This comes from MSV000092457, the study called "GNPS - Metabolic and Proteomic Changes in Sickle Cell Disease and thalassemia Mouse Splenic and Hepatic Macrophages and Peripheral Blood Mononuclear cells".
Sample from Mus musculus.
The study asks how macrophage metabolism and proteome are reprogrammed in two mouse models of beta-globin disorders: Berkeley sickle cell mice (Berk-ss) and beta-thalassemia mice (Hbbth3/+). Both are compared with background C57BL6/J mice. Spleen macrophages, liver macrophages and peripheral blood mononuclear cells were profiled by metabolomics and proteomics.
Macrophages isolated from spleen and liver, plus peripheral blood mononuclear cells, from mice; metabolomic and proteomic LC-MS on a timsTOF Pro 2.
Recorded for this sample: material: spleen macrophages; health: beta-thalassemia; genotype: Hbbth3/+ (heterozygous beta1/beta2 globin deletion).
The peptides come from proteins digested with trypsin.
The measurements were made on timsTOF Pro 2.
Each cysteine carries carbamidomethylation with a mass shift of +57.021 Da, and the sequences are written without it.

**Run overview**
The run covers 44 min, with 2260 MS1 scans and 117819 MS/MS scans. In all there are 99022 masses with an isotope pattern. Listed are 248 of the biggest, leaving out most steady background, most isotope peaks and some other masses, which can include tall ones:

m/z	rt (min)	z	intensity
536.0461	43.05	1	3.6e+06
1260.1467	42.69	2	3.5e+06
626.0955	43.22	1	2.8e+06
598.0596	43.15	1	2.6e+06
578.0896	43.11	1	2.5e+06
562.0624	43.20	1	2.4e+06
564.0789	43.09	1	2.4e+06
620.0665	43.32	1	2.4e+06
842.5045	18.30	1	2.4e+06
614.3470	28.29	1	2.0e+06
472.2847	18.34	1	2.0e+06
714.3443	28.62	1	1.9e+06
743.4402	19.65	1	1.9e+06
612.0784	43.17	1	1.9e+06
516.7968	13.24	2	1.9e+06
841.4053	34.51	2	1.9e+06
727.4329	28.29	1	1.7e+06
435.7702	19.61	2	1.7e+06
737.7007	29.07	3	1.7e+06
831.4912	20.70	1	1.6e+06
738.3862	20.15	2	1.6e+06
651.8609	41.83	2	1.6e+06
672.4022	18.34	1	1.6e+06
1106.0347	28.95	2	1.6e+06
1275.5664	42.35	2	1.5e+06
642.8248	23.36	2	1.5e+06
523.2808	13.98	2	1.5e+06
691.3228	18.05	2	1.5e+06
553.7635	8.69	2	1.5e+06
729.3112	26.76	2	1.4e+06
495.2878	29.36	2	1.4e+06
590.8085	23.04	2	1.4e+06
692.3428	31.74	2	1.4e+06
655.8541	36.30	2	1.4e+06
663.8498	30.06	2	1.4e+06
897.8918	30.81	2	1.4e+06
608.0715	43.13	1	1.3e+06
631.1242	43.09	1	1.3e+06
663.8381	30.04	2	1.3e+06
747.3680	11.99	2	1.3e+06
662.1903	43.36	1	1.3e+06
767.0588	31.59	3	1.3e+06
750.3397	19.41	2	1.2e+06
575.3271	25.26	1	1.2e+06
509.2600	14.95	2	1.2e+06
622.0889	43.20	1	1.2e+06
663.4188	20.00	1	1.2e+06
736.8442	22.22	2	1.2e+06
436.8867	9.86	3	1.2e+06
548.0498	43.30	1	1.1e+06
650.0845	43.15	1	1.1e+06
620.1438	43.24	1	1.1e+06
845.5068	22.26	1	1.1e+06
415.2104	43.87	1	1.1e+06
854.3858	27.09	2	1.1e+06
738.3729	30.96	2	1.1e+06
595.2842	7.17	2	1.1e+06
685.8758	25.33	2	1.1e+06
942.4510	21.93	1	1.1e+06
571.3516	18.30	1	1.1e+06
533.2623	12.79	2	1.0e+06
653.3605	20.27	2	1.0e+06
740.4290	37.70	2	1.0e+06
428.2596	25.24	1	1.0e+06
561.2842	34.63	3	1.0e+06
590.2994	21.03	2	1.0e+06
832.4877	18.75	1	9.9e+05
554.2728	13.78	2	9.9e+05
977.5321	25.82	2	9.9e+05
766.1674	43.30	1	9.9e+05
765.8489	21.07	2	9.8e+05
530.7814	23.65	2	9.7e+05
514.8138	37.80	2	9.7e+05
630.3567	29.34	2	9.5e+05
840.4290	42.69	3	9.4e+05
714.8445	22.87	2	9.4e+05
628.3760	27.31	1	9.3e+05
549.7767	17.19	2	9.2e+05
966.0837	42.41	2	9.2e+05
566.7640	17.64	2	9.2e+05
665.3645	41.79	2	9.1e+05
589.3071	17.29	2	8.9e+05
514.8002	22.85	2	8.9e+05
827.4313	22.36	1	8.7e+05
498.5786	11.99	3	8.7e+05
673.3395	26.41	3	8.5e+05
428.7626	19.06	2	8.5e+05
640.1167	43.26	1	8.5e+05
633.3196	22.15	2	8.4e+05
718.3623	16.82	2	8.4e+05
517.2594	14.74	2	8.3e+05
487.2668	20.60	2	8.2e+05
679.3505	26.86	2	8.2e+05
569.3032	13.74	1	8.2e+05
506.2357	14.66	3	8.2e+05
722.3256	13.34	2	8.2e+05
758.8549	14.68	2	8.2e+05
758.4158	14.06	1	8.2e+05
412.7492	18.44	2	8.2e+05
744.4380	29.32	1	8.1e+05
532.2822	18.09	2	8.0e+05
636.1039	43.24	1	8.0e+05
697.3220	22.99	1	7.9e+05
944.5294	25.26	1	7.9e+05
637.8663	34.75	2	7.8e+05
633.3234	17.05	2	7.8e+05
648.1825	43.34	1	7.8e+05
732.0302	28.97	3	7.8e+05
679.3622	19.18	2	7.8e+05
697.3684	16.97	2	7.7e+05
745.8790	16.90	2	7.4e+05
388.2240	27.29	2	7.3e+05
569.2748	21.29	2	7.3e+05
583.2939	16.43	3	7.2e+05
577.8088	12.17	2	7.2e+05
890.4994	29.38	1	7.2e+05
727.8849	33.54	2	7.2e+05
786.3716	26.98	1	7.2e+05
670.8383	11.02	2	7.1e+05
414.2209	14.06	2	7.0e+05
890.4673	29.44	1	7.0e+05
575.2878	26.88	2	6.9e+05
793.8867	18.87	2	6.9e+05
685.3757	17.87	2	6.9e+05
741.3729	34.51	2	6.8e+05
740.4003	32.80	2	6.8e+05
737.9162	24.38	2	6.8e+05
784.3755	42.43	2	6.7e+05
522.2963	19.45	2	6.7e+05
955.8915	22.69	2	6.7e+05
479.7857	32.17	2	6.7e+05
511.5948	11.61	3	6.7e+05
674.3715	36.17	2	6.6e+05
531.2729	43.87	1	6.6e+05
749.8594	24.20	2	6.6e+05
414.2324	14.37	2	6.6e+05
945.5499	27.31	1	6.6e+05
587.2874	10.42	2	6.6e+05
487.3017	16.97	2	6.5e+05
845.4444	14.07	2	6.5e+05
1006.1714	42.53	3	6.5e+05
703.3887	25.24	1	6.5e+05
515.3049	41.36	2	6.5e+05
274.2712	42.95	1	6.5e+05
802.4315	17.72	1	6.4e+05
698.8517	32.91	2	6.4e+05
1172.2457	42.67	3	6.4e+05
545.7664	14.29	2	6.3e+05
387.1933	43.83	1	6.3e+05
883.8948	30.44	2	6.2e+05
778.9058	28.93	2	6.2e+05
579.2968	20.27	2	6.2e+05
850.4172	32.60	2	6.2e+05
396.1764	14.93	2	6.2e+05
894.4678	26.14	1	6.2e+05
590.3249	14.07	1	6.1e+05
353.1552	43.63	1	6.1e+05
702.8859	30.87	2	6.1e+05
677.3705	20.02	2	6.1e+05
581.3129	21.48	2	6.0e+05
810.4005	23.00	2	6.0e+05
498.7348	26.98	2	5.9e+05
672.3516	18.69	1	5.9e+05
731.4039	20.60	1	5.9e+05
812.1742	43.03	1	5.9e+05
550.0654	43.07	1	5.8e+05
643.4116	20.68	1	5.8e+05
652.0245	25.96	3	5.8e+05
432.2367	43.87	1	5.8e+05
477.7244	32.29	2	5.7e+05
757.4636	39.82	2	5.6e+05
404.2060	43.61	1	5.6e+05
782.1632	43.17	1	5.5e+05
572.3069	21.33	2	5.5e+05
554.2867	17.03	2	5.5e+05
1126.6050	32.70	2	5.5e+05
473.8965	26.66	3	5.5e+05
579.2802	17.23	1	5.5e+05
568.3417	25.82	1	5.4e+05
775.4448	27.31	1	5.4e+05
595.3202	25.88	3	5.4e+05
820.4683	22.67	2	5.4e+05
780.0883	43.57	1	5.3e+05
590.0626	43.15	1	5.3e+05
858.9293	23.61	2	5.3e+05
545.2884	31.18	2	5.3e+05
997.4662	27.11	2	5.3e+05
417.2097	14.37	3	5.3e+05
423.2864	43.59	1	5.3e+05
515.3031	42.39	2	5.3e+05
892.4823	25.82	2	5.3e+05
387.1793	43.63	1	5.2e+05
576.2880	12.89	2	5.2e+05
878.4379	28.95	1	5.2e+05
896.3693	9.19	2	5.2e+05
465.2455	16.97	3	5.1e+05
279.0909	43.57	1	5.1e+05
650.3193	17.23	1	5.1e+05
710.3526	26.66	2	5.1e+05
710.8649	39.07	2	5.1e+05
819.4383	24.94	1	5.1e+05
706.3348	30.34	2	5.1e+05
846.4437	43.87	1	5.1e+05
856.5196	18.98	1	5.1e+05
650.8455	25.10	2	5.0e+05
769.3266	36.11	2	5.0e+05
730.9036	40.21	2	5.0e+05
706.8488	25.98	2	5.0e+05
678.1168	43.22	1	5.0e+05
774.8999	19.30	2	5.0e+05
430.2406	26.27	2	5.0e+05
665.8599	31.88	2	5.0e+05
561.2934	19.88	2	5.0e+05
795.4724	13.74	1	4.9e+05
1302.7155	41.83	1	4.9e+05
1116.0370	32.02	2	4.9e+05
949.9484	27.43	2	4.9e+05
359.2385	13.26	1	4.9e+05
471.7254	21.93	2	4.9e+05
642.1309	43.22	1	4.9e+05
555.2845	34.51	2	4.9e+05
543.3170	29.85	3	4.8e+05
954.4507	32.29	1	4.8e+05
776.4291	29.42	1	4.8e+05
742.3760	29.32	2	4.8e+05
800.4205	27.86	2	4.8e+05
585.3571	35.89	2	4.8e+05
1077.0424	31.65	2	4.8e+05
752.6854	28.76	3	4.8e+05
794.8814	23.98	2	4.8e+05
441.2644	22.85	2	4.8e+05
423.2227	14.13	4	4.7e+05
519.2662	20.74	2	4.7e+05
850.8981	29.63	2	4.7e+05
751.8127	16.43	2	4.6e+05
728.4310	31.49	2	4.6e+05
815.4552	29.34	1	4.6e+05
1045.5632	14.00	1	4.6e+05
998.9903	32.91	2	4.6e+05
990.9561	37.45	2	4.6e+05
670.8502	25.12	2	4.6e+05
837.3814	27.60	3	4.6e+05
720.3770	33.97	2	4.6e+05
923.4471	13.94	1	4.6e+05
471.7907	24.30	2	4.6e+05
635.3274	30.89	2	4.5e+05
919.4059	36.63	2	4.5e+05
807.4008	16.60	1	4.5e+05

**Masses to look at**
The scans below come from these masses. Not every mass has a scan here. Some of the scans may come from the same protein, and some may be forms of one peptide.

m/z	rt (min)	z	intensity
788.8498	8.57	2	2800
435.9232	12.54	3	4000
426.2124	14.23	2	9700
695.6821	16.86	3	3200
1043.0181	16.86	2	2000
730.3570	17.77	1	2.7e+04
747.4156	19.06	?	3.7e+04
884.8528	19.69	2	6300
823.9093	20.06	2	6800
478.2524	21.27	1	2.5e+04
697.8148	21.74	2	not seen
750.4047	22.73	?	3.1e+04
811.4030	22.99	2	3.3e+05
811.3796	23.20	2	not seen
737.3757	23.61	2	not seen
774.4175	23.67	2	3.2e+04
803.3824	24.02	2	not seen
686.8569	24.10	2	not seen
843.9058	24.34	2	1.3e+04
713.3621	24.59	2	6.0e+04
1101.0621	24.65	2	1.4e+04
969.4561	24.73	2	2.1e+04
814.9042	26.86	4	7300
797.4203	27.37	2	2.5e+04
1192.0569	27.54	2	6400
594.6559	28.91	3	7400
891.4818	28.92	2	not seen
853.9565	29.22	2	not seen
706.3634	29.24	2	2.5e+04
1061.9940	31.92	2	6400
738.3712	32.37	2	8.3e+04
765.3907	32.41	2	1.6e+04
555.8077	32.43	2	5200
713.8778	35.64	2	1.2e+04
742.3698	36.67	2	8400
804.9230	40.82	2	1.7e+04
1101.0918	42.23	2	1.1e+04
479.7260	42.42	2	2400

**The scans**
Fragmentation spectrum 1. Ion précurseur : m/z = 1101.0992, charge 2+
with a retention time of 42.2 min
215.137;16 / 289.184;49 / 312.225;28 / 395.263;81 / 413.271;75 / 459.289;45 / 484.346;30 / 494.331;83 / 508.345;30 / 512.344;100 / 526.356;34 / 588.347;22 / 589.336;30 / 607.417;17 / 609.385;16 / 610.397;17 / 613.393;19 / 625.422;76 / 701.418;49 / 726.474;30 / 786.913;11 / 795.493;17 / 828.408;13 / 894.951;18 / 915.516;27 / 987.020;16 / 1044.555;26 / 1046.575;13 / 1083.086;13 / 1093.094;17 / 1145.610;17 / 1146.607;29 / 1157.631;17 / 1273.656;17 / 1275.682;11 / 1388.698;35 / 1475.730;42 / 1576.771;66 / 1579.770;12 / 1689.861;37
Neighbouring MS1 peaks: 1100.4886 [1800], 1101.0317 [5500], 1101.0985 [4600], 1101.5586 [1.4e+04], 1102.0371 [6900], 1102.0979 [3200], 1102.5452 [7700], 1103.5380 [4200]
Matched peaks:
215.137 → int LT
289.184 → y3
312.225 → b3
395.263 → b4-H2O
413.271 → b4
459.289 → y5
484.346 → a5
494.331 → b5-H2O
512.344 → b5
607.417 → b6-H2O
625.422 → b6
701.418 → y7
726.474 → b7
795.493 → b8-H2O
894.951 → y17^2
915.516 → y9
1044.555 → y10
1145.610 → y11
1157.631 → b11
1273.656 → y12
1388.698 → y13
1475.730 → y14
1576.771 → y15
1689.861 → y16
Sequence: VLVTVLTSDQTEDVLEAVAAK
Estimated probability: 99%
Protein: Sorting nexin-17 (Snx17, Q8BVL3)

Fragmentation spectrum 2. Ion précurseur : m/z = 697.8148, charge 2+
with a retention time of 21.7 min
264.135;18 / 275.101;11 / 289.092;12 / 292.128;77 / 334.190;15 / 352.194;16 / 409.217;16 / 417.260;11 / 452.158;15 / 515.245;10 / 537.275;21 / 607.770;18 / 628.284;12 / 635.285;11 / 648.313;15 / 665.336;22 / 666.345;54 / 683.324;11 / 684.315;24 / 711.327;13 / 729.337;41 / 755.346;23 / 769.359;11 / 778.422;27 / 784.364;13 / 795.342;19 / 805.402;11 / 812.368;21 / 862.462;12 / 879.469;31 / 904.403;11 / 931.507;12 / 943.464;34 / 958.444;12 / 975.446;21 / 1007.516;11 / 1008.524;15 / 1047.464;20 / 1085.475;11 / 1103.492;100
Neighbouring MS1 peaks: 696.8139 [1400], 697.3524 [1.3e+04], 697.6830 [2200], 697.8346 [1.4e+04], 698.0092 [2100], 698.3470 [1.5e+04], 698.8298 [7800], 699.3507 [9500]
Matched peaks:
264.135 → a2
275.101 → b2-NH3
292.128 → b2
334.190 → int LTH-H2O
352.194 → int LTH
452.158 → b3
607.770 → y11-NH3^2
628.284 → y6
711.327 → y7-H2O
729.337 → y7
904.403 → b7
943.464 → y9
975.446 → b8
1085.475 → b10-H2O
1103.492 → b10
Sequence: YQCTLTHAAGCL
Estimated probability: 99%
Protein: Lymphocyte cytosolic protein 2 (Lcp2, Q60787)
Another precursor seems to contribute: LGESQTLQQFSR [z=2] - y3 409.217, b5 515.245, y4 537.275, y5 665.336, y6 778.422, y7 879.469

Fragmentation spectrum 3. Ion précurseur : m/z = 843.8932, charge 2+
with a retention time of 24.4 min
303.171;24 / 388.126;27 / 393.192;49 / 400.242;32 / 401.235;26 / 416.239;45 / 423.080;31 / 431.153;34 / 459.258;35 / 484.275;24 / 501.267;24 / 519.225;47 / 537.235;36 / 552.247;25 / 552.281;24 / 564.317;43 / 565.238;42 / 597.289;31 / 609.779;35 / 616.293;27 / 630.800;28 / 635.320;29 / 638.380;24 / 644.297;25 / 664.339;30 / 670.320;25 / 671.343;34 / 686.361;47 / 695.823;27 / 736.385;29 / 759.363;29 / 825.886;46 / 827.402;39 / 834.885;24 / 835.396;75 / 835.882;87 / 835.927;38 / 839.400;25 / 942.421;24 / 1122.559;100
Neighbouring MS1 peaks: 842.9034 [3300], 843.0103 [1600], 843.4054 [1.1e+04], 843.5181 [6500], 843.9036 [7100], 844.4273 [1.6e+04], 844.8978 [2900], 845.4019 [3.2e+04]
Matched peaks:
459.258 → y4-NH3
565.238 → b5
670.320 → y11-NH3^2
834.885 → p-H2O^2
835.396 → p-NH3^2
1122.559 → y9
Sequence: ESNPHPEWSFTTVR
Estimated probability: 60%
Protein: Serine/threonine-protein kinase 26 (Stk26, Q99JT2), if the peptide is right

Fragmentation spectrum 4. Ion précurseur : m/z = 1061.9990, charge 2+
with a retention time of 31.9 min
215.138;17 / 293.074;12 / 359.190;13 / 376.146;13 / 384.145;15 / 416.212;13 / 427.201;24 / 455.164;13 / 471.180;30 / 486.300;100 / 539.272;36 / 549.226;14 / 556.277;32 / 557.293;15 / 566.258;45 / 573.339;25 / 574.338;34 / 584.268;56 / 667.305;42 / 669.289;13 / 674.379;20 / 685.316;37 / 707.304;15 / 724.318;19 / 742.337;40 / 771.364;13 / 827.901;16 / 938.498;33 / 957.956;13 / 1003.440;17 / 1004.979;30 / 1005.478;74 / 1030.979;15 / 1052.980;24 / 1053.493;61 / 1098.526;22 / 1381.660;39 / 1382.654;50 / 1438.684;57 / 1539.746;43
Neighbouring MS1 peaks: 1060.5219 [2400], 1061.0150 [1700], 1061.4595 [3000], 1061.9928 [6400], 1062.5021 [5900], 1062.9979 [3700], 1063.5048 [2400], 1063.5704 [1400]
Matched peaks:
215.138 → int IT
384.145 → b4
471.180 → b5
486.300 → y4
556.277 → a6
566.258 → b6-H2O
573.339 → y5
584.268 → b6
667.305 → b7-H2O
674.379 → y6
685.316 → b7
724.318 → b8-H2O
742.337 → b8
938.498 → y8
1004.979 → y18^2
1052.980 → p-H2O^2
1053.493 → p-NH3^2
1098.526 → y9
1381.660 → y11
1382.654 → y11+i
1438.684 → y12
1539.746 → y13
Sequence: NPDGSITGPWCYTTSPTLR
Estimated probability: 99%
Protein: Prothrombin (F2, P00735, Bos taurus), a common contaminant

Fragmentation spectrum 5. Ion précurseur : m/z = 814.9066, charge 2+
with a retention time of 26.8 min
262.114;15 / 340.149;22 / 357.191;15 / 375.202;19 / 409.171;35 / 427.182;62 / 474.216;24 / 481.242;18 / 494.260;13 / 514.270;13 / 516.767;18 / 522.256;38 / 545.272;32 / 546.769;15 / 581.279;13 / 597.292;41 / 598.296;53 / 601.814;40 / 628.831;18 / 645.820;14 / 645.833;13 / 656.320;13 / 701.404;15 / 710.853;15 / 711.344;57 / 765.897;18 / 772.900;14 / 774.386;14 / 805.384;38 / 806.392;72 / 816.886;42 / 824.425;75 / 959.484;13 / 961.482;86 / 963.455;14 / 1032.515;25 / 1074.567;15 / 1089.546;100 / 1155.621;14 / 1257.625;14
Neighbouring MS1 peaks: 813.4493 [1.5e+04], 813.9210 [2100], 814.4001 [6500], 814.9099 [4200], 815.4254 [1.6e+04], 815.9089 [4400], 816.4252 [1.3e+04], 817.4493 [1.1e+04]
Matched peaks:
340.149 → b3
409.171 → b4-H2O
427.182 → b4
481.242 → y8^2
516.767 → b10^2
522.256 → b5-H2O
545.272 → y10^2
597.292 → b6
601.814 → y11^2
711.344 → y6
805.384 → b8
806.392 → p-NH3^2
824.425 → y7
961.482 → y8
1032.515 → b10
1089.546 → y10
Sequence: EVE[Dehydrated]SIGAHLNAYSTR
Estimated probability: 35%
Lower-ranked matches: E[Dehydrated]VESIGAHLNAYSTR (35%); EVES[Dehydrated]IGAHLNAYSTR (20%)
Protein: Cytochrome b-c1 complex subunit 1, mitochondrial (Uqcrc1, Q9CZ13)

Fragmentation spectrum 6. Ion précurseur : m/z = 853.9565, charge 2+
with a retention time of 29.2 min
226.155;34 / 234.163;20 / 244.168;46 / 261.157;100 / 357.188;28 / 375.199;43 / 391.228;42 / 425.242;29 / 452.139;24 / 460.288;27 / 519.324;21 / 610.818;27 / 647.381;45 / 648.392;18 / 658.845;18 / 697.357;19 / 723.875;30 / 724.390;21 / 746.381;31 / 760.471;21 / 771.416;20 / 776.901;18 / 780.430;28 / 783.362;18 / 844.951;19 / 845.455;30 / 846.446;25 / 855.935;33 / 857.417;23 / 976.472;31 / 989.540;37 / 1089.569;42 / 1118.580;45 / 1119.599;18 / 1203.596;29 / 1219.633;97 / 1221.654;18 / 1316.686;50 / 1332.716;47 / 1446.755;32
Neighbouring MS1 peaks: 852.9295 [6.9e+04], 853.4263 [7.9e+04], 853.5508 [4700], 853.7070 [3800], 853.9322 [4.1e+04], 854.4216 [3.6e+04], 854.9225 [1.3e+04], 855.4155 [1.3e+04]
Matched peaks:
226.155 → y2-H2O
244.168 → y2
261.157 → b2
357.188 → b3-H2O
375.199 → b3
391.228 → y3
519.324 → y4
647.381 → y5
658.845 → b11^2
723.875 → y12^2
760.471 → y6
771.416 → y13-H2O^2
780.430 → y13^2
844.951 → p-H2O^2
845.455 → p-NH3^2
989.540 → y8
1118.580 → y9
1219.633 → y10
1316.686 → b11
1332.716 → y11
1446.755 → y12
Sequence: FLNLTENDIQKFPK
Estimated probability: 99%
Protein: Lymphocyte cytosolic protein 2 (Lcp2, Q60787)

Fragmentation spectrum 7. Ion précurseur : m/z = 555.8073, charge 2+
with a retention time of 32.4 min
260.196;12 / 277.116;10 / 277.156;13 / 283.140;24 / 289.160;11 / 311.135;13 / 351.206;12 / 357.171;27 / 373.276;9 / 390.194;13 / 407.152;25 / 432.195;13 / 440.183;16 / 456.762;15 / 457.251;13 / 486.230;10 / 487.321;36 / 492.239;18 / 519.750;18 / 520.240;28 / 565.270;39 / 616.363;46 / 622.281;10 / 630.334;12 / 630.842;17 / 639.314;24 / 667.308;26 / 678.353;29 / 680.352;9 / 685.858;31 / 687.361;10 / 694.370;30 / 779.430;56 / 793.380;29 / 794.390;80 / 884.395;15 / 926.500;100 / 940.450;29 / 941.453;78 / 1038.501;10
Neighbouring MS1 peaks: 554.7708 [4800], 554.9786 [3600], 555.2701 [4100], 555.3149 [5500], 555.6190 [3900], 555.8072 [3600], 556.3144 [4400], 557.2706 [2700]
Matched peaks:
260.196 → y2
373.276 → y3
407.152 → int YEN
440.183 → int FYE
487.321 → y4
520.240 → int YENI
616.363 → y5
779.430 → y6
926.500 → y7
Sequence: ALFYENIIK
Estimated probability: 99%
Protein: Dedicator of cytokinesis protein 5 (Dock5, B2RY04)
Another precursor seems to contribute: APFDLFENR [z=2] - y2 289.160, y4 565.270, y5 678.353, y6 793.380, y7 940.450

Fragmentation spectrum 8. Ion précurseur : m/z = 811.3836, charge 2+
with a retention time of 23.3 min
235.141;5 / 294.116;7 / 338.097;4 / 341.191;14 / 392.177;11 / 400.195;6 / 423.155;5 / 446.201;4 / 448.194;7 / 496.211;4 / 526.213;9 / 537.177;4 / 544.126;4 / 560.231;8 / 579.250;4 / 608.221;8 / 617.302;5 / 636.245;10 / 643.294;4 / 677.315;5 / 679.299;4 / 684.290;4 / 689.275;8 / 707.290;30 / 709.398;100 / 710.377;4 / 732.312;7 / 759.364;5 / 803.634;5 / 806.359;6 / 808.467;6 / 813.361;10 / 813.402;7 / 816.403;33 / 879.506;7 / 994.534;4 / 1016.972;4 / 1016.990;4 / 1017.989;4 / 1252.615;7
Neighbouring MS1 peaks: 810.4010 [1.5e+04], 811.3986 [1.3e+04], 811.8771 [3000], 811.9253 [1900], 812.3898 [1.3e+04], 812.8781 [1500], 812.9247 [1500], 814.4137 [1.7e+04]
Matched peaks:
235.141 → a2
392.177 → b3
400.195 → y7-NH3^2
448.194 → y3
537.177 → int YEED
636.245 → b5
689.275 → b6-H2O
707.290 → b6
806.359 → b7
816.403 → y7
Sequence: VYEEDAVPGLTP[Oxidation]CR
Estimated probability: 25%
Lower-ranked matches: VYEEDAVP[Oxidation]GLTPCR (10%)
Protein: Cytochrome b-c1 complex subunit 1, mitochondrial (Uqcrc1, Q9CZ13), if the peptide is right

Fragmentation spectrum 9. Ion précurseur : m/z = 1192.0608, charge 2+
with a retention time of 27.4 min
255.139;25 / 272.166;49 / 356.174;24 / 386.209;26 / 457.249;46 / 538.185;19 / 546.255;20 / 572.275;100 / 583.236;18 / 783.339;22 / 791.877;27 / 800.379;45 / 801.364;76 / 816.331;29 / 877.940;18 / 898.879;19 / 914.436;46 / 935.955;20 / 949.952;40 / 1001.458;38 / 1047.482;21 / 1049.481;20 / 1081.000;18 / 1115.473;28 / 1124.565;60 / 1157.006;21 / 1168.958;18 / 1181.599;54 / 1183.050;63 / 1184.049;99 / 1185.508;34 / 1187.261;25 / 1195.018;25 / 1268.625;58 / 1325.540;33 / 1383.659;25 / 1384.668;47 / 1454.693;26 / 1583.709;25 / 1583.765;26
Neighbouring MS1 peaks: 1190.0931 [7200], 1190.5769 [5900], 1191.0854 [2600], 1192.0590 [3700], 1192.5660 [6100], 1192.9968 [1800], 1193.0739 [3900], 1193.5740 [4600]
Matched peaks:
386.209 → y3
457.249 → y4
572.275 → y5
783.339 → b8-H2O
791.877 → y15^2
800.379 → y7
801.364 → b8
914.436 → y8
1115.473 → b11
1124.565 → y10
1181.599 → y11
1183.050 → p-H2O^2
1185.508 → b12-NH3
1268.625 → y12
1383.659 → y13
1454.693 → y14
1583.709 → b16
Sequence: GTELDDGIQADSGPINDIDANPR
Estimated probability: 99%
Protein: Caspase-7 (Casp7, P97864)

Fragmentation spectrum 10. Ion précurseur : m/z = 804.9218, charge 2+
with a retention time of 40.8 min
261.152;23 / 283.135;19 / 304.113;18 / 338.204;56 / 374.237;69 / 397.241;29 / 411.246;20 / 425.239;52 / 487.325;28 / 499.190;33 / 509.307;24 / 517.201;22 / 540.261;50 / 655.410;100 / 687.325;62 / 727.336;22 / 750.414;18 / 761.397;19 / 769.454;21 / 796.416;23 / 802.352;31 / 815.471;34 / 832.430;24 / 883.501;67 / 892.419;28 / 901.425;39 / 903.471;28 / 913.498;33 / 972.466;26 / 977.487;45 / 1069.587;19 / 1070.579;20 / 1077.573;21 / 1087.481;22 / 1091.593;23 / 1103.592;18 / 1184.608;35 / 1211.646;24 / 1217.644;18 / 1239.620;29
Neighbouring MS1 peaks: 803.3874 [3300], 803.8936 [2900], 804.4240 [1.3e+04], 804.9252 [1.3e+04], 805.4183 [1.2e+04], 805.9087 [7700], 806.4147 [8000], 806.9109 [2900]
Matched peaks:
261.152 → y2
374.237 → y3
397.241 → a4
425.239 → b4
487.325 → y4
509.307 → int PAIIN
540.261 → b5
655.410 → y6
769.454 → y7
796.416 → p-NH3^2
883.501 → y8
1069.587 → y9
1184.608 → y10
Sequence: [Gln->pyro-Glu]-QSLIDWNNPAIINK
Estimated probability: 99%
Protein: Proteasome adapter and scaffold protein ECM29 (Ecpas, Q6PDI5)

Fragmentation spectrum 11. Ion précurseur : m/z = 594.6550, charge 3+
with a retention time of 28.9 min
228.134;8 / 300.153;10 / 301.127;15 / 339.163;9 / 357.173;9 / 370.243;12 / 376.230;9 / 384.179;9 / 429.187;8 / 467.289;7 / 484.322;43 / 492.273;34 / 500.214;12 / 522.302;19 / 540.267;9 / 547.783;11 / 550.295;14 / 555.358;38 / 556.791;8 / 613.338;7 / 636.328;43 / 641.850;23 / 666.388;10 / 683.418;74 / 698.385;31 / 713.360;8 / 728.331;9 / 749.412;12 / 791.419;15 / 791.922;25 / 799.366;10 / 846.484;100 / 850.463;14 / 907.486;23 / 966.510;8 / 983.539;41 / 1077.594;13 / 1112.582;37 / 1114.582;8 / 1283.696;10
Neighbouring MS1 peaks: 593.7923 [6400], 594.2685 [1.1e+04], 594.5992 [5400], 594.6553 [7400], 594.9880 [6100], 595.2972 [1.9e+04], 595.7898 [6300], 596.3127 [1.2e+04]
Matched peaks:
300.153 → int LGE
301.127 → int HY
357.173 → int GELG
370.243 → y3-NH3
429.187 → int HYQ
467.289 → y4-NH3
484.322 → y4
492.273 → y8^2
547.783 → y9-H2O^2
555.358 → y5
556.791 → y9^2
613.338 → y10^2
641.850 → y11^2
666.388 → y6-NH3
683.418 → y6
698.385 → y12^2
791.419 → y14^2
791.922 → y14^2+i
846.484 → y7
966.510 → y8-NH3
983.539 → y8
1112.582 → y9
Sequence: SLGELGLEHYQAPLVR
Estimated probability: 99%
Protein: Opioid growth factor receptor (Ogfr, Q99PG2)

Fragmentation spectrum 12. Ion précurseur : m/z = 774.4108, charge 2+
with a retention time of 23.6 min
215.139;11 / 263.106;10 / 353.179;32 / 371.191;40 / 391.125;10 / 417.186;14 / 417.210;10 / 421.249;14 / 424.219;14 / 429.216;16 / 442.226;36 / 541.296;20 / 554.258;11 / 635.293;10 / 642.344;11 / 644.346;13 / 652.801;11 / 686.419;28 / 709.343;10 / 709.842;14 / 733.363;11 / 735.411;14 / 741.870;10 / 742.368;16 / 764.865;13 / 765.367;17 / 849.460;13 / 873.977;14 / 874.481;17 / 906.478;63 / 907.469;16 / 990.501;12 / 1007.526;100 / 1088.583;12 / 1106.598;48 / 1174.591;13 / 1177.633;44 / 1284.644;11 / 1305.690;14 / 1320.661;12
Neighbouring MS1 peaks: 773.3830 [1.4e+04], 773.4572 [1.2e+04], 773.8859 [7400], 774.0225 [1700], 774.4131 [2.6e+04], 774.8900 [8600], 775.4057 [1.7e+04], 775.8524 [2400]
Matched peaks:
215.139 → a2
353.179 → b3-H2O
371.191 → b3
421.249 → y3
424.219 → b4-H2O
442.226 → b4
541.296 → b5
642.344 → b6
644.346 → y12-H2O^2
735.411 → y6
849.460 → y7
906.478 → y8
990.501 → y9-NH3
1007.526 → y9
1088.583 → y10-H2O
1106.598 → y10
1177.633 → y11
1305.690 → y12
Sequence: EIQAVTGNSQVFVR
Estimated probability: 99%
Protein: Retinol dehydrogenase 11 (Rdh11, Q9QYF1)

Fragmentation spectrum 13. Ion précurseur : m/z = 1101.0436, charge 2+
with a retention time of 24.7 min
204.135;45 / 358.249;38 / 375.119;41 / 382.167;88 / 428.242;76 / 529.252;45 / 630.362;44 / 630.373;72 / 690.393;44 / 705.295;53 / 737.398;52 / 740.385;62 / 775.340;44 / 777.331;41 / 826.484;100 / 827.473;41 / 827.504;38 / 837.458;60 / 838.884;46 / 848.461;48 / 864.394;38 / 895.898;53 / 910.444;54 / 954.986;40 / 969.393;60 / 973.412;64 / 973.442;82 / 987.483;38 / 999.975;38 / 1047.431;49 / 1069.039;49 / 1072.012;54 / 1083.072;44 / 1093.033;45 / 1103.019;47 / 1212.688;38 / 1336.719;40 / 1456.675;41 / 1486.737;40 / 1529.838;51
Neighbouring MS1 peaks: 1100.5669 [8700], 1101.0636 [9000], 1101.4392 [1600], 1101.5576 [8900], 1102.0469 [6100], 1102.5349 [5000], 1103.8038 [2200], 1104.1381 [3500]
Matched peaks:
630.362 → y5
740.385 → y14-H2O^2
775.340 → b8
826.484 → y7
954.986 → y19-NH3^2
973.412 → b10-H2O
1069.039 → p-CH4SO^2
Sequence: M[Oxidation]QQASAAASEAQGQPVCLLPK
Estimated probability: 60%
Protein: Arginyl-tRNA--protein transferase 1 (Ate1, Q9Z2A5), if the peptide is right

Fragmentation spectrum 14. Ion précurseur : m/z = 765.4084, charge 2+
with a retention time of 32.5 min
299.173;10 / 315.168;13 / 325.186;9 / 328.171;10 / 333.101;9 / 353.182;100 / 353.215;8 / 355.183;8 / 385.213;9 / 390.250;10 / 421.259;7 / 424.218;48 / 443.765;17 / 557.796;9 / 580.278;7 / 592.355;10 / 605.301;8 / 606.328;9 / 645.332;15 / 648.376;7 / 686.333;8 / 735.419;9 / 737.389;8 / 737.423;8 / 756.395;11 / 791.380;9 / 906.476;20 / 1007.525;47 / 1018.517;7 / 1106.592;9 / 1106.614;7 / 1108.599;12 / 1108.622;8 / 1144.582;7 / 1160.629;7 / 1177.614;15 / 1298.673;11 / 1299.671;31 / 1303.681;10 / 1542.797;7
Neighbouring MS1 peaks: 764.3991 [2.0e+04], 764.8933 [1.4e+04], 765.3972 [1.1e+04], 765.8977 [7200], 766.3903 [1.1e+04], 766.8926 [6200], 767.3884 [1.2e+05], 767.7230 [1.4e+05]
Relative to scan 12, the neutral mass is about 18.00 Da lighter. Recurring here: scan 12's y3, y6, y8, y9, y10 and y11. Shifted by that mass: scan 12's b3 to 353.182, b4 to 424.218.
Matched peaks:
299.173 → int QAV
325.186 → a3
353.182 → b3
421.259 → y3
424.218 → b4
606.328 → b6-H2O
648.376 → y5
735.419 → y6
756.395 → p-H2O^2
906.476 → y8
1007.525 → y9
1106.592 → y10
1177.614 → y11
Sequence: [Glu->pyro-Glu]-EIQAVTGNSQVFVR
Estimated probability: 75%
Protein: Retinol dehydrogenase 11 (Rdh11, Q9QYF1), if the peptide is right

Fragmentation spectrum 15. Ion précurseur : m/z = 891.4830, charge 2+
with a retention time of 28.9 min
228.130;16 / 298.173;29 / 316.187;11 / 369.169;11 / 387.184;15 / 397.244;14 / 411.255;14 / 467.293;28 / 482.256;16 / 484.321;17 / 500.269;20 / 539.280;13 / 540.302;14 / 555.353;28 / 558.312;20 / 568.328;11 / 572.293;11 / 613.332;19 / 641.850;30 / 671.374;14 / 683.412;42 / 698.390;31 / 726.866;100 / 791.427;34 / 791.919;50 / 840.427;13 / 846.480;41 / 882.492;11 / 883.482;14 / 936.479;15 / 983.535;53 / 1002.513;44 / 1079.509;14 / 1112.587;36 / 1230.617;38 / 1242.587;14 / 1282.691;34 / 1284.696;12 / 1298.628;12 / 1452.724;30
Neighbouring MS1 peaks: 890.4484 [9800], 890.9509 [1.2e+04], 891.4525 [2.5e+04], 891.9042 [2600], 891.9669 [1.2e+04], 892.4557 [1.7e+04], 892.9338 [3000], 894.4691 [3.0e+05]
Same neutral mass as scan 11, in a different charge state and at about the same time. The peaks in common include that scan's y6, y7, y8, y9, y10^2, y11^2, y12^2 and y14^2.
Matched peaks:
369.169 → b4-H2O
387.184 → b4
467.293 → y4-NH3
482.256 → b5-H2O
484.321 → y4
500.269 → b5
539.280 → b6-H2O
555.353 → y5
613.332 → y10^2
641.850 → y11^2
683.412 → y6
698.390 → y12^2
791.427 → y14^2
846.480 → y7
882.492 → p-H2O^2
936.479 → b9
983.535 → y8
1112.587 → y9
1282.691 → y11
1298.628 → b12
Sequence: SLGELGLEHYQAPLVR
Estimated probability: 99%
Protein: Opioid growth factor receptor (Ogfr, Q99PG2)

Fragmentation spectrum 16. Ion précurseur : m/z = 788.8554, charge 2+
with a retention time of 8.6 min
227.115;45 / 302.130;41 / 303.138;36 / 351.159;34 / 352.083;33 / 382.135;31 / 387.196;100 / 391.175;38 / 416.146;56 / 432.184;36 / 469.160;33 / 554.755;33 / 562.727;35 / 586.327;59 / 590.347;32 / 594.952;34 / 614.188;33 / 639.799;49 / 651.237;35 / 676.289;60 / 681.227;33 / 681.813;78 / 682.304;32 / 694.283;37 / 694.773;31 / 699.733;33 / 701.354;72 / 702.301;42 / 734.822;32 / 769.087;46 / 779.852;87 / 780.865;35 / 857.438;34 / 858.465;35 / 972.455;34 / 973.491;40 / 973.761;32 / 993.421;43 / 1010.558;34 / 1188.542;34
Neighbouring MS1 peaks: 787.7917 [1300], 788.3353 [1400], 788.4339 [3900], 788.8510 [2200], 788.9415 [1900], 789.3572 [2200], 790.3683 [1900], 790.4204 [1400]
Matched peaks:
302.130 → b3
387.196 → y3
586.327 → y5
681.813 → y13^2
701.354 → y6
779.852 → p-H2O^2
857.438 → y8
1188.542 → y11
Sequence: VDSSSEDGVDAKPDR
Estimated probability: 99%
Protein: Caspase-7 (Casp7, P97864)

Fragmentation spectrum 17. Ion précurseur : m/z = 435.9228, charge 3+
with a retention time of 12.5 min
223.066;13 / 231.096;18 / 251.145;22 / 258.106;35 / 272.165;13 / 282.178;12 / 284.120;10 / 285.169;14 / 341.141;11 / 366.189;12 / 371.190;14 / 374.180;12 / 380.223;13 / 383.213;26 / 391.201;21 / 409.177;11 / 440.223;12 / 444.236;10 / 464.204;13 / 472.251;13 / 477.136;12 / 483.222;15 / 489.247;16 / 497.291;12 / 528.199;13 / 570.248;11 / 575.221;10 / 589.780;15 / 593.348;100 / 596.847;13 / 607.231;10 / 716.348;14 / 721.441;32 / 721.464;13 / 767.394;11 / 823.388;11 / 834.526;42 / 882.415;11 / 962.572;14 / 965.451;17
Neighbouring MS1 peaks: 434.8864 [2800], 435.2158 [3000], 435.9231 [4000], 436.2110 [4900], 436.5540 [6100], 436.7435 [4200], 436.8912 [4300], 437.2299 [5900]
Matched peaks:
366.189 → y3-NH3
371.190 → int EQL
383.213 → y3
593.348 → y5
721.441 → y6
834.526 → y7
Sequence: LTEQLKPLHAR
Estimated probability: 99%
Protein: Dedicator of cytokinesis protein 5 (Dock5, B2RY04)

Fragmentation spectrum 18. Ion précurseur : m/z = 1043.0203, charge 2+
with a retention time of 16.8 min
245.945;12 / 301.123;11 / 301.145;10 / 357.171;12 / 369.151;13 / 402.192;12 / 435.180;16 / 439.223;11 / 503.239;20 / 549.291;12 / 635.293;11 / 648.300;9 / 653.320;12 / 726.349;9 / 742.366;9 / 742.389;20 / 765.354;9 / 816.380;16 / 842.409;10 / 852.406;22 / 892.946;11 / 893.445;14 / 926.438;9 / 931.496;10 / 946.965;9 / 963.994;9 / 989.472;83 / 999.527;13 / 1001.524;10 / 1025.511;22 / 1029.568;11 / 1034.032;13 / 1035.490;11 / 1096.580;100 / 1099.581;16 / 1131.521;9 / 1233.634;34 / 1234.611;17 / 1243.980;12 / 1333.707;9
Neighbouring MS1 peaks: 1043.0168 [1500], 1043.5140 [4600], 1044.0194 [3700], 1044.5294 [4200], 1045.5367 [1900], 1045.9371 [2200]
Matched peaks:
301.145 → b4
402.192 → b5
503.239 → b6
648.300 → b7-H2O
742.389 → y6
852.406 → b9
892.946 → y16^2
893.445 → y16^2+i
946.965 → b19-H2O^2
989.472 → b10
999.527 → y9
1034.032 → p-H2O^2
1096.580 → y10
1233.634 → y11
Sequence: GSGVTTYSVHPGTVHSELTR
Estimated probability: 90%
Protein: Retinol dehydrogenase 11 (Rdh11, Q9QYF1)

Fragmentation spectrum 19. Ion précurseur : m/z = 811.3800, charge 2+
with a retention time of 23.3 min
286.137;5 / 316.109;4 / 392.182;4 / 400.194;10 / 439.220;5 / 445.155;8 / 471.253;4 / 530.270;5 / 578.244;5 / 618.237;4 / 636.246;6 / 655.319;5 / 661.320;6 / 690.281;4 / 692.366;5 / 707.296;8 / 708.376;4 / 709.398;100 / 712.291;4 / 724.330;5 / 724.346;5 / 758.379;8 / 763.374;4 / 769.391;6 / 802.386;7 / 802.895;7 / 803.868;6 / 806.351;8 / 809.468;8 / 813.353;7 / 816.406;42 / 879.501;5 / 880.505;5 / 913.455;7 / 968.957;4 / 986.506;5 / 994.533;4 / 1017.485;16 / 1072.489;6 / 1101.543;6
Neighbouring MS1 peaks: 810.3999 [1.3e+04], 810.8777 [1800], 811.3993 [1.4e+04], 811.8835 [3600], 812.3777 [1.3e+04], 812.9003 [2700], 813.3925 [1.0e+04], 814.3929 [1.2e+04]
Matched peaks:
392.182 → b3
400.194 → y7-NH3^2
445.155 → int EEDA
618.237 → b5-H2O
636.246 → b5
707.296 → b6
802.386 → p-H2O^2
802.895 → p-H2O^2+i
806.351 → b7
816.406 → y7
986.506 → y9
1101.543 → y10
Sequence: VYEEDAVP[Oxidation]GLTPCR
Estimated probability: 35%
Protein: Cytochrome b-c1 complex subunit 1, mitochondrial (Uqcrc1, Q9CZ13), if the peptide is right

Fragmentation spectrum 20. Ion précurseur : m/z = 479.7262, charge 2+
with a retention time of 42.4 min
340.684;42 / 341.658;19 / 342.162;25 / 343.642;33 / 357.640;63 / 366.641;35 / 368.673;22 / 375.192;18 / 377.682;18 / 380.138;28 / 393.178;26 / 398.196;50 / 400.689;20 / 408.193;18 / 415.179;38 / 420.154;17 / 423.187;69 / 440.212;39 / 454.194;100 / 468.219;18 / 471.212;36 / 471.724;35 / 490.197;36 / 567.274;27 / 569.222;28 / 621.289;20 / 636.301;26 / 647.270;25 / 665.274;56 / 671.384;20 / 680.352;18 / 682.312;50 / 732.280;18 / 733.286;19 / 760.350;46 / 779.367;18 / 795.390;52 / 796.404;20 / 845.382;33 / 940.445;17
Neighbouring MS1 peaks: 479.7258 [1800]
Matched peaks:
454.194 → b4
471.212 → p-NH3^2
Sequence: [Gln->pyro-Glu]-QVQDQTEK
Estimated probability: 60%
Protein: Prothrombin (F2, P00735, Bos taurus), a common contaminant, if the peptide is right

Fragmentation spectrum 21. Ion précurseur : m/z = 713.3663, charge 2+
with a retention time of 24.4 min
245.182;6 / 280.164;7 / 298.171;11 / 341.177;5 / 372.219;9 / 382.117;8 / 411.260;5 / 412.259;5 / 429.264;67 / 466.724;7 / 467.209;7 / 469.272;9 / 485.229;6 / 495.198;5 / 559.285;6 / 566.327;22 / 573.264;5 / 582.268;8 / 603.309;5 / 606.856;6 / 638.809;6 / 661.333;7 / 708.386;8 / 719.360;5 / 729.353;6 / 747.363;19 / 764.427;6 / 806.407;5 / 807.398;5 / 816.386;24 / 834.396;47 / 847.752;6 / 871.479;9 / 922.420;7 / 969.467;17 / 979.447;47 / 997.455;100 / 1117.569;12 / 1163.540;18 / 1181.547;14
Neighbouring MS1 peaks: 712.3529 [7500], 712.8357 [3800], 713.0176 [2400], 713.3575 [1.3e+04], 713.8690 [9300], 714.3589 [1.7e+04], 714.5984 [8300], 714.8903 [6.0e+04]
Matched peaks:
429.264 → b4
661.333 → b6-H2O
807.398 → b7
816.386 → y7-H2O
834.396 → y7
979.447 → y8-H2O
997.455 → y8
Sequence: RGKSYSQTFHSK
Estimated probability: 75%
Protein: Hspb11 protein (Ift25, Q8VDG4), if the peptide is right

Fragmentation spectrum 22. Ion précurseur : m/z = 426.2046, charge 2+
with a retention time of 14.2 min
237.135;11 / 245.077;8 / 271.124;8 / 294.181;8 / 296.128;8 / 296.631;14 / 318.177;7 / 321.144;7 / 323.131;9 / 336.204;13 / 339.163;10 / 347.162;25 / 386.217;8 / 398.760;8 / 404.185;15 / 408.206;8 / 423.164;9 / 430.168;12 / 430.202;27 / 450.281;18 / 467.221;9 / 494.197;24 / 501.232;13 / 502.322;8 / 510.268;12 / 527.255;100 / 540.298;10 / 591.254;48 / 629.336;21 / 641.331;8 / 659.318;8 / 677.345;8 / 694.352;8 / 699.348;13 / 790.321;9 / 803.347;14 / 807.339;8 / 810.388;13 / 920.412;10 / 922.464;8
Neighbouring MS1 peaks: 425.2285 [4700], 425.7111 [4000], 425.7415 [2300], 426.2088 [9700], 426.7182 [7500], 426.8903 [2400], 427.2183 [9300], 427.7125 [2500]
Matched peaks:
296.128 → y5^2
347.162 → y3
430.202 → y4-CH4SO
494.197 → y4
527.255 → y5-CH4SO
591.254 → y5
Sequence: IFPM[Oxidation]GDR
Estimated probability: 99%
Protein: Proteasome subunit beta type-3 (Psmb3, Q9R1P1)

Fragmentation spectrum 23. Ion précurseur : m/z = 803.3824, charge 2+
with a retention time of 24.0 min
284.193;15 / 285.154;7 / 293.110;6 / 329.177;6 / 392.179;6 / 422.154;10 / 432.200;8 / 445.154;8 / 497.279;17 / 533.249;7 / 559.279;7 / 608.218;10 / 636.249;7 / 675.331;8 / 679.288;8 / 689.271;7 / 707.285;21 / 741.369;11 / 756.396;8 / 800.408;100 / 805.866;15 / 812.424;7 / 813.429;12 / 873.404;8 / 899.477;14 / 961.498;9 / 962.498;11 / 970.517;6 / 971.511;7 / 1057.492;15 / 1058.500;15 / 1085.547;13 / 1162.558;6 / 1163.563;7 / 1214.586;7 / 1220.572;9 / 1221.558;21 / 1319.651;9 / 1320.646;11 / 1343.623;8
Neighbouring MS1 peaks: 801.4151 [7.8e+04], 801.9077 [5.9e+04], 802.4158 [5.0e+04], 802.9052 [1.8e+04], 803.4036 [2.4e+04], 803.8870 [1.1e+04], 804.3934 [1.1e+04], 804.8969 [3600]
Matched peaks:
392.179 → b3
422.154 → int YEE
432.200 → y3
445.154 → int EEDA
533.249 → y4
636.249 → b5
679.288 → a6
689.271 → b6-H2O
707.285 → b6
800.408 → y7
899.477 → y8
970.517 → y9
1085.547 → y10
1214.586 → y11
1343.623 → y12
Sequence: VYEEDAVPGLTPCR
Estimated probability: 99%
Protein: Cytochrome b-c1 complex subunit 1, mitochondrial (Uqcrc1, Q9CZ13)

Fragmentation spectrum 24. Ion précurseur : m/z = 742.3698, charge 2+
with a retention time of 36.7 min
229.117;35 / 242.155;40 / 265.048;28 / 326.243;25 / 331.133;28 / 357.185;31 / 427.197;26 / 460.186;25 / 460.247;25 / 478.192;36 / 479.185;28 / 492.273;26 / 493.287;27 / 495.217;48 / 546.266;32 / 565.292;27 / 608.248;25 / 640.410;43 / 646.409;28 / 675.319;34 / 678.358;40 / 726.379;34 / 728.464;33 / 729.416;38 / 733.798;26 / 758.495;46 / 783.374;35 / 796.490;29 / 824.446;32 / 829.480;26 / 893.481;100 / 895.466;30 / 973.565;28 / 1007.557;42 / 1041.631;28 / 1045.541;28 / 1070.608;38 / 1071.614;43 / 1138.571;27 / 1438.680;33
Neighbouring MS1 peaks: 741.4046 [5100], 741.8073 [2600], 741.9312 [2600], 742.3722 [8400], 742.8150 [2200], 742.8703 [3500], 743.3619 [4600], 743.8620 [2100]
Matched peaks:
460.186 → b4-H2O
478.192 → b4
495.217 → y4
893.481 → y8
Sequence: DSFQIATLICSTK
Estimated probability: 90%
Protein: Dedicator of cytokinesis protein 5 (Dock5, B2RY04)

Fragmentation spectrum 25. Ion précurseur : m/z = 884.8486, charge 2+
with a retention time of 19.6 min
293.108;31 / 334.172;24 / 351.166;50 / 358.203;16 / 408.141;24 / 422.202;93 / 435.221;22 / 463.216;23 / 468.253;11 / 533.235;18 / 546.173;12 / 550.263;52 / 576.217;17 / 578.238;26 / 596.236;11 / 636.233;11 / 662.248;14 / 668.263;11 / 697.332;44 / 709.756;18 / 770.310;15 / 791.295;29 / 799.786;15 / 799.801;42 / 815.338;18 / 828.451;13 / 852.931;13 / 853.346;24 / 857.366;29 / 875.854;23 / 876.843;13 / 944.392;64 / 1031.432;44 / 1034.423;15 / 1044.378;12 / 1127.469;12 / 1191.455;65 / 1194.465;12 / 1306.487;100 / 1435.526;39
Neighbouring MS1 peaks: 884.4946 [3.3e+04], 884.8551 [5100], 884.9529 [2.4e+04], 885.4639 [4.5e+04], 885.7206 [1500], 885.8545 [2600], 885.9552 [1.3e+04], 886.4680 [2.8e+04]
Matched peaks:
334.172 → b3
351.166 → y3
408.141 → int YED
422.202 → y4
435.221 → a4
463.216 → b4
533.235 → y5-NH3
550.263 → y5
578.238 → b5
596.236 → y10^2
697.332 → y6
709.756 → y12-NH3^2
791.295 → y13-NH3^2
799.801 → y13^2
857.366 → y7
875.854 → p-H2O^2
944.392 → y8
1031.432 → y9
1191.455 → y10
1306.487 → y11
1435.526 → y12
Sequence: GLYEDCSSCFQAM[Oxidation]GK
Estimated probability: 99%
Protein: Cytokine-like nuclear factor N-PAC (Glyr1, Q922P9)

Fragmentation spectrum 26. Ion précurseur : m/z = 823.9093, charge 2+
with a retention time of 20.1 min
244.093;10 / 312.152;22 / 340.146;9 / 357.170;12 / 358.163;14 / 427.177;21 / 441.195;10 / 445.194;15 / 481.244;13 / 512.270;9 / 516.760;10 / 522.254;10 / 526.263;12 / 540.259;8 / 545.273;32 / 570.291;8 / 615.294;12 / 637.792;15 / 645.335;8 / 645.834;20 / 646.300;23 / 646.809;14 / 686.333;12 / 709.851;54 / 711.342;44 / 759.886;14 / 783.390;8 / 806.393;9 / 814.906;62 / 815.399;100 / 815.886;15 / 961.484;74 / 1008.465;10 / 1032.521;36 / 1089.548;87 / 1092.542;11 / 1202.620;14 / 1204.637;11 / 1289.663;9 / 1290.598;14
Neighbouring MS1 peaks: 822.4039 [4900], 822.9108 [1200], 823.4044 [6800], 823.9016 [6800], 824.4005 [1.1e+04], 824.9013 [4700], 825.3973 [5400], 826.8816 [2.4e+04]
Matched peaks:
340.146 → b3-H2O
358.163 → b3
427.177 → b4-H2O
445.194 → b4
481.244 → y8^2
516.760 → y9^2
526.263 → y4
540.259 → b5-H2O
545.273 → y10^2
615.294 → b6
645.335 → y12^2
686.333 → b7
709.851 → y13^2
711.342 → y6
814.906 → p-H2O^2
815.399 → p-NH3^2
961.484 → y8
1032.521 → y9
1089.548 → y10
1202.620 → y11
1289.663 → y12
Sequence: EVESIGAHLNAYSTR
Estimated probability: 99%
Protein: Cytochrome b-c1 complex subunit 1, mitochondrial (Uqcrc1, Q9CZ13)

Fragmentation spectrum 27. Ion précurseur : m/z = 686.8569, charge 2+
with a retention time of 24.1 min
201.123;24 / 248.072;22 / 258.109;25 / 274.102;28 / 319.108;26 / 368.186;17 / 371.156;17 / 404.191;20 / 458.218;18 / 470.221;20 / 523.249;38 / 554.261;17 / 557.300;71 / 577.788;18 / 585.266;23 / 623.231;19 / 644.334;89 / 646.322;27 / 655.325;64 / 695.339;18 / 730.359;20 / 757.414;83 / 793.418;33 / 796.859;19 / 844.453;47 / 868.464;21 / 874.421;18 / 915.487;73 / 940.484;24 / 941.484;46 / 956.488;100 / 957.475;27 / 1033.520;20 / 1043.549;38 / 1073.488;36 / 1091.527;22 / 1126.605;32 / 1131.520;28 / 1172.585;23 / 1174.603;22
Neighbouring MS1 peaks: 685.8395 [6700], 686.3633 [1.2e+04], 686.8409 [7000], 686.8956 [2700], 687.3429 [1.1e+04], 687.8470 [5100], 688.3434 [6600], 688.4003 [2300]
Matched peaks:
201.123 → b2
458.218 → b4
557.300 → y5
577.788 → y11-H2O^2
644.334 → y6
757.414 → y7
844.453 → y8
915.487 → y9
1043.549 → y10
1172.585 → y11
Sequence: SLEQASLSPLGDR
Estimated probability: 99%
Protein: Interactor protein for cytohesin exchange factors 1 (Ipcef1, Q5DU31)

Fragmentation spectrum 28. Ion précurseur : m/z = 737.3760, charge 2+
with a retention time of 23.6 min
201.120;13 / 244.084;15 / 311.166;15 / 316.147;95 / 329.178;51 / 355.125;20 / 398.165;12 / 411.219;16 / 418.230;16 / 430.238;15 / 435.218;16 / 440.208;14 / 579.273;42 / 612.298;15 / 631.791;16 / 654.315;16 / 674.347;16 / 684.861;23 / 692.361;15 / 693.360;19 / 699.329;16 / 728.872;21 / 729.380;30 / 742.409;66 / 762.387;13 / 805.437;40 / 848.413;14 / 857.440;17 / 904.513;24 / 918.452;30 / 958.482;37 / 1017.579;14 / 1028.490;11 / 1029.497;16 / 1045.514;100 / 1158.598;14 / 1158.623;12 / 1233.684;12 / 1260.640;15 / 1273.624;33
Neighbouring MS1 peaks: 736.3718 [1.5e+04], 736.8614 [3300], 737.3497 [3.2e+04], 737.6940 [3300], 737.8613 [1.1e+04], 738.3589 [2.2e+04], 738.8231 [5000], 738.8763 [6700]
Matched peaks:
311.166 → b3-H2O
329.178 → b3
411.219 → b4-NH3
728.872 → p-NH3^2
729.380 → p-NH3^2+i
857.440 → b8
918.452 → y8
1028.490 → y9-H2O
1029.497 → y9-NH3
Sequence: QSLVQATEENLNK
Estimated probability: 50%
Protein: Inter alpha-trypsin inhibitor, heavy chain 4 (Itih4, A6X935), if the peptide is right

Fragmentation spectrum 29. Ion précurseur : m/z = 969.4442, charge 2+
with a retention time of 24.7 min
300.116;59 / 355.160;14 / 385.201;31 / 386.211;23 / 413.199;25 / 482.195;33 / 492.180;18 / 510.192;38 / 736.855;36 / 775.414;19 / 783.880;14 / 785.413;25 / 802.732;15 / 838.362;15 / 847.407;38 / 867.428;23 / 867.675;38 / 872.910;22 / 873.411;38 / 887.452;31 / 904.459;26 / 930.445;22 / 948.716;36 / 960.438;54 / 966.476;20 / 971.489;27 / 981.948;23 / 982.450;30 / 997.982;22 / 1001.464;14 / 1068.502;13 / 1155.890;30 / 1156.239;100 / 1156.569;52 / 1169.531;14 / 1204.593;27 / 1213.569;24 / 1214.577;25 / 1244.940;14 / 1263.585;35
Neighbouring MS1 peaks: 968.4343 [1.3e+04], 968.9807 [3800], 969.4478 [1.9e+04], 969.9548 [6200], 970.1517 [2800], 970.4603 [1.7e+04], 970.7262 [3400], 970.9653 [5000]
Matched peaks: -
Sequence: unassigned

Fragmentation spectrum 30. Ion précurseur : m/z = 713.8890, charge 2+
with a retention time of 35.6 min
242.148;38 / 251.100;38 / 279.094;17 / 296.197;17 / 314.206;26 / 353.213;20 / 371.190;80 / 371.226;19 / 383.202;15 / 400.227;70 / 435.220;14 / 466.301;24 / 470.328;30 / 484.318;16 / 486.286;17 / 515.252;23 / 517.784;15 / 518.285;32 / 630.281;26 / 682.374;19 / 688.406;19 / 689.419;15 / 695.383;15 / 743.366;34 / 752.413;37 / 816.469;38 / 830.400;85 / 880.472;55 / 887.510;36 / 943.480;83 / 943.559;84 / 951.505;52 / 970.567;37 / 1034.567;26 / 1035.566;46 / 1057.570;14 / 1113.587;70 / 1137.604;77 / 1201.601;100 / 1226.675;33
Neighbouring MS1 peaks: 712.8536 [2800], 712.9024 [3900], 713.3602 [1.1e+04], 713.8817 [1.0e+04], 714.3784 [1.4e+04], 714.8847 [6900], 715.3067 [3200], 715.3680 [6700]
Matched peaks:
296.197 → b3-H2O
314.206 → b3
353.213 → b4-H2O
371.226 → b4
383.202 → y3-NH3
400.227 → y3
466.301 → b5-H2O
484.318 → b5
515.252 → y4
630.281 → y5
743.366 → y6
830.400 → y7
943.480 → y8
1113.587 → y10
1226.675 → y11
Sequence: VTIGLLSLDDPQR
Estimated probability: 99%
Protein: Inter alpha-trypsin inhibitor, heavy chain 4 (Itih4, A6X935)
Another precursor seems to contribute: IISYAQGFM[Oxidation]LLR [z=2] - y5 695.383, y6 752.413, y7 880.472, y8 951.505, y10 1201.601

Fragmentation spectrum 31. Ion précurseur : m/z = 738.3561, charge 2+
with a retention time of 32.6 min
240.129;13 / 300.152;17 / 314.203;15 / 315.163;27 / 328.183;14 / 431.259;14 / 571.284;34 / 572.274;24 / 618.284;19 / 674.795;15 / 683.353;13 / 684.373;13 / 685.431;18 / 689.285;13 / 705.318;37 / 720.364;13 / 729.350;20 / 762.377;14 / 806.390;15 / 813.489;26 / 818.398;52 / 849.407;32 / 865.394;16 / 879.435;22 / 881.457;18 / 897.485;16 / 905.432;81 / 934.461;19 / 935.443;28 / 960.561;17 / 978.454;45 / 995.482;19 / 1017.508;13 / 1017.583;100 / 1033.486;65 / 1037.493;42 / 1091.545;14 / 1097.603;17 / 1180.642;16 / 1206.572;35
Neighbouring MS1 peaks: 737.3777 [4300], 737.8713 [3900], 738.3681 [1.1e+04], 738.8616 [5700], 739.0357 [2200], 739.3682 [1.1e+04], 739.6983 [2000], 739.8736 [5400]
Matched peaks:
571.284 → y4
684.373 → y5
729.350 → p-H2O^2
897.485 → y7
905.432 → b8
1097.603 → y9
Sequence: MSCTVNVLNFYK
Estimated probability: 90%
Protein: Dedicator of cytokinesis protein 5 (Dock5, B2RY04) (or a close relative)

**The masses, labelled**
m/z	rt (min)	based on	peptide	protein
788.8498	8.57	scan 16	VDSSSEDGVDAKPDR	Casp7
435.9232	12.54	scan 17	LTEQLKPLHAR	Dock5
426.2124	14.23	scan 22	IFPM[Oxidation]GDR	Psmb3
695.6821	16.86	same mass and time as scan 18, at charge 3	GSGVTTYSVHPGTVHSELTR	Rdh11
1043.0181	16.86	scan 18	GSGVTTYSVHPGTVHSELTR	Rdh11
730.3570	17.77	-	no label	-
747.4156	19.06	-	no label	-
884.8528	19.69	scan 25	GLYEDCSSCFQAM[Oxidation]GK	Glyr1
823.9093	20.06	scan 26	EVESIGAHLNAYSTR	Uqcrc1
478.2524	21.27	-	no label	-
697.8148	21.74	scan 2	YQCTLTHAAGCL	Lcp2
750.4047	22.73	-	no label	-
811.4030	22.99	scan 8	VYEEDAVPGLTP[Oxidation]CR (only a guess)	Uqcrc1, if the peptide is right
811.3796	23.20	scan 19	VYEEDAVP[Oxidation]GLTPCR (only a guess)	Uqcrc1, if the peptide is right
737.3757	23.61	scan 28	QSLVQATEENLNK (uncertain)	Itih4, if the peptide is right
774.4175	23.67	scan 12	EIQAVTGNSQVFVR	Rdh11
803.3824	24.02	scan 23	VYEEDAVPGLTPCR	Uqcrc1
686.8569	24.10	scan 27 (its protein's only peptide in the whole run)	SLEQASLSPLGDR	Ipcef1 (rests on one peptide)
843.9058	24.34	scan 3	ESNPHPEWSFTTVR (uncertain)	Stk26, if the peptide is right
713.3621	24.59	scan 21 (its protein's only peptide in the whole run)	RGKSYSQTFHSK (uncertain)	Ift25, if the peptide is right (rests on one peptide)
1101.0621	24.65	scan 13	M[Oxidation]QQASAAASEAQGQPVCLLPK (uncertain)	Ate1, if the peptide is right
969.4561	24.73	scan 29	no label	-
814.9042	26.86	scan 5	EVE[Dehydrated]SIGAHLNAYSTR (site uncertain)	Uqcrc1
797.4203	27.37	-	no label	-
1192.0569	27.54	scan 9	GTELDDGIQADSGPINDIDANPR	Casp7
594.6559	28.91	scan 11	SLGELGLEHYQAPLVR	Ogfr
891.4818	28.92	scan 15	SLGELGLEHYQAPLVR	Ogfr
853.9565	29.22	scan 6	FLNLTENDIQKFPK	Lcp2
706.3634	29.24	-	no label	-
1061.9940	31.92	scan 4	NPDGSITGPWCYTTSPTLR	F2 of Bos taurus, a contaminant
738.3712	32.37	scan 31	MSCTVNVLNFYK	Dock5 (or a close relative)
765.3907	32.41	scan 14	[Glu->pyro-Glu]-EIQAVTGNSQVFVR (uncertain)	Rdh11, if the peptide is right
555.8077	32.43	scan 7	ALFYENIIK	Dock5
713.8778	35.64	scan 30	VTIGLLSLDDPQR	Itih4
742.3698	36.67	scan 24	DSFQIATLICSTK	Dock5
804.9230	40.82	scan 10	[Gln->pyro-Glu]-QSLIDWNNPAIINK	Ecpas
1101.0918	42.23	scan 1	VLVTVLTSDQTEDVLEAVAAK	Snx17
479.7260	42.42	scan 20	[Gln->pyro-Glu]-QVQDQTEK (uncertain)	F2 of Bos taurus, a contaminant, if the peptide is right

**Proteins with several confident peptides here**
- Scans 2 and 6: 2 peptides of Lymphocyte cytosolic protein 2 (Lcp2, Q60787). These scans cover residues 46-59 and 522-533 of its 533 residues.
- Scans 5, 23 and 26: 2 peptides of Cytochrome b-c1 complex subunit 1, mitochondrial (Uqcrc1, Q9CZ13). These scans cover residues 112-126 and 256-269 of its 480 residues. Scans 8 and 19 may belong here too.
- Scans 7, 17, 24 and 31: 4 peptides of Dedicator of cytokinesis protein 5 (Dock5, B2RY04). These scans cover residues 618-630, 1221-1232, 1346-1354 and 1611-1621 of its 1868 residues. 1 of the peptides could also come from a close relative.
- Scans 9 and 16: 2 peptides of Caspase-7 (Casp7, P97864). These scans cover residues 14-28 and 188-210 of its 303 residues.
- Scans 12 and 18: 2 peptides of Retinol dehydrogenase 11 (Rdh11, Q9QYF1). These scans cover residues 81-94 and 219-238 of its 316 residues. Scan 14 may belong here too.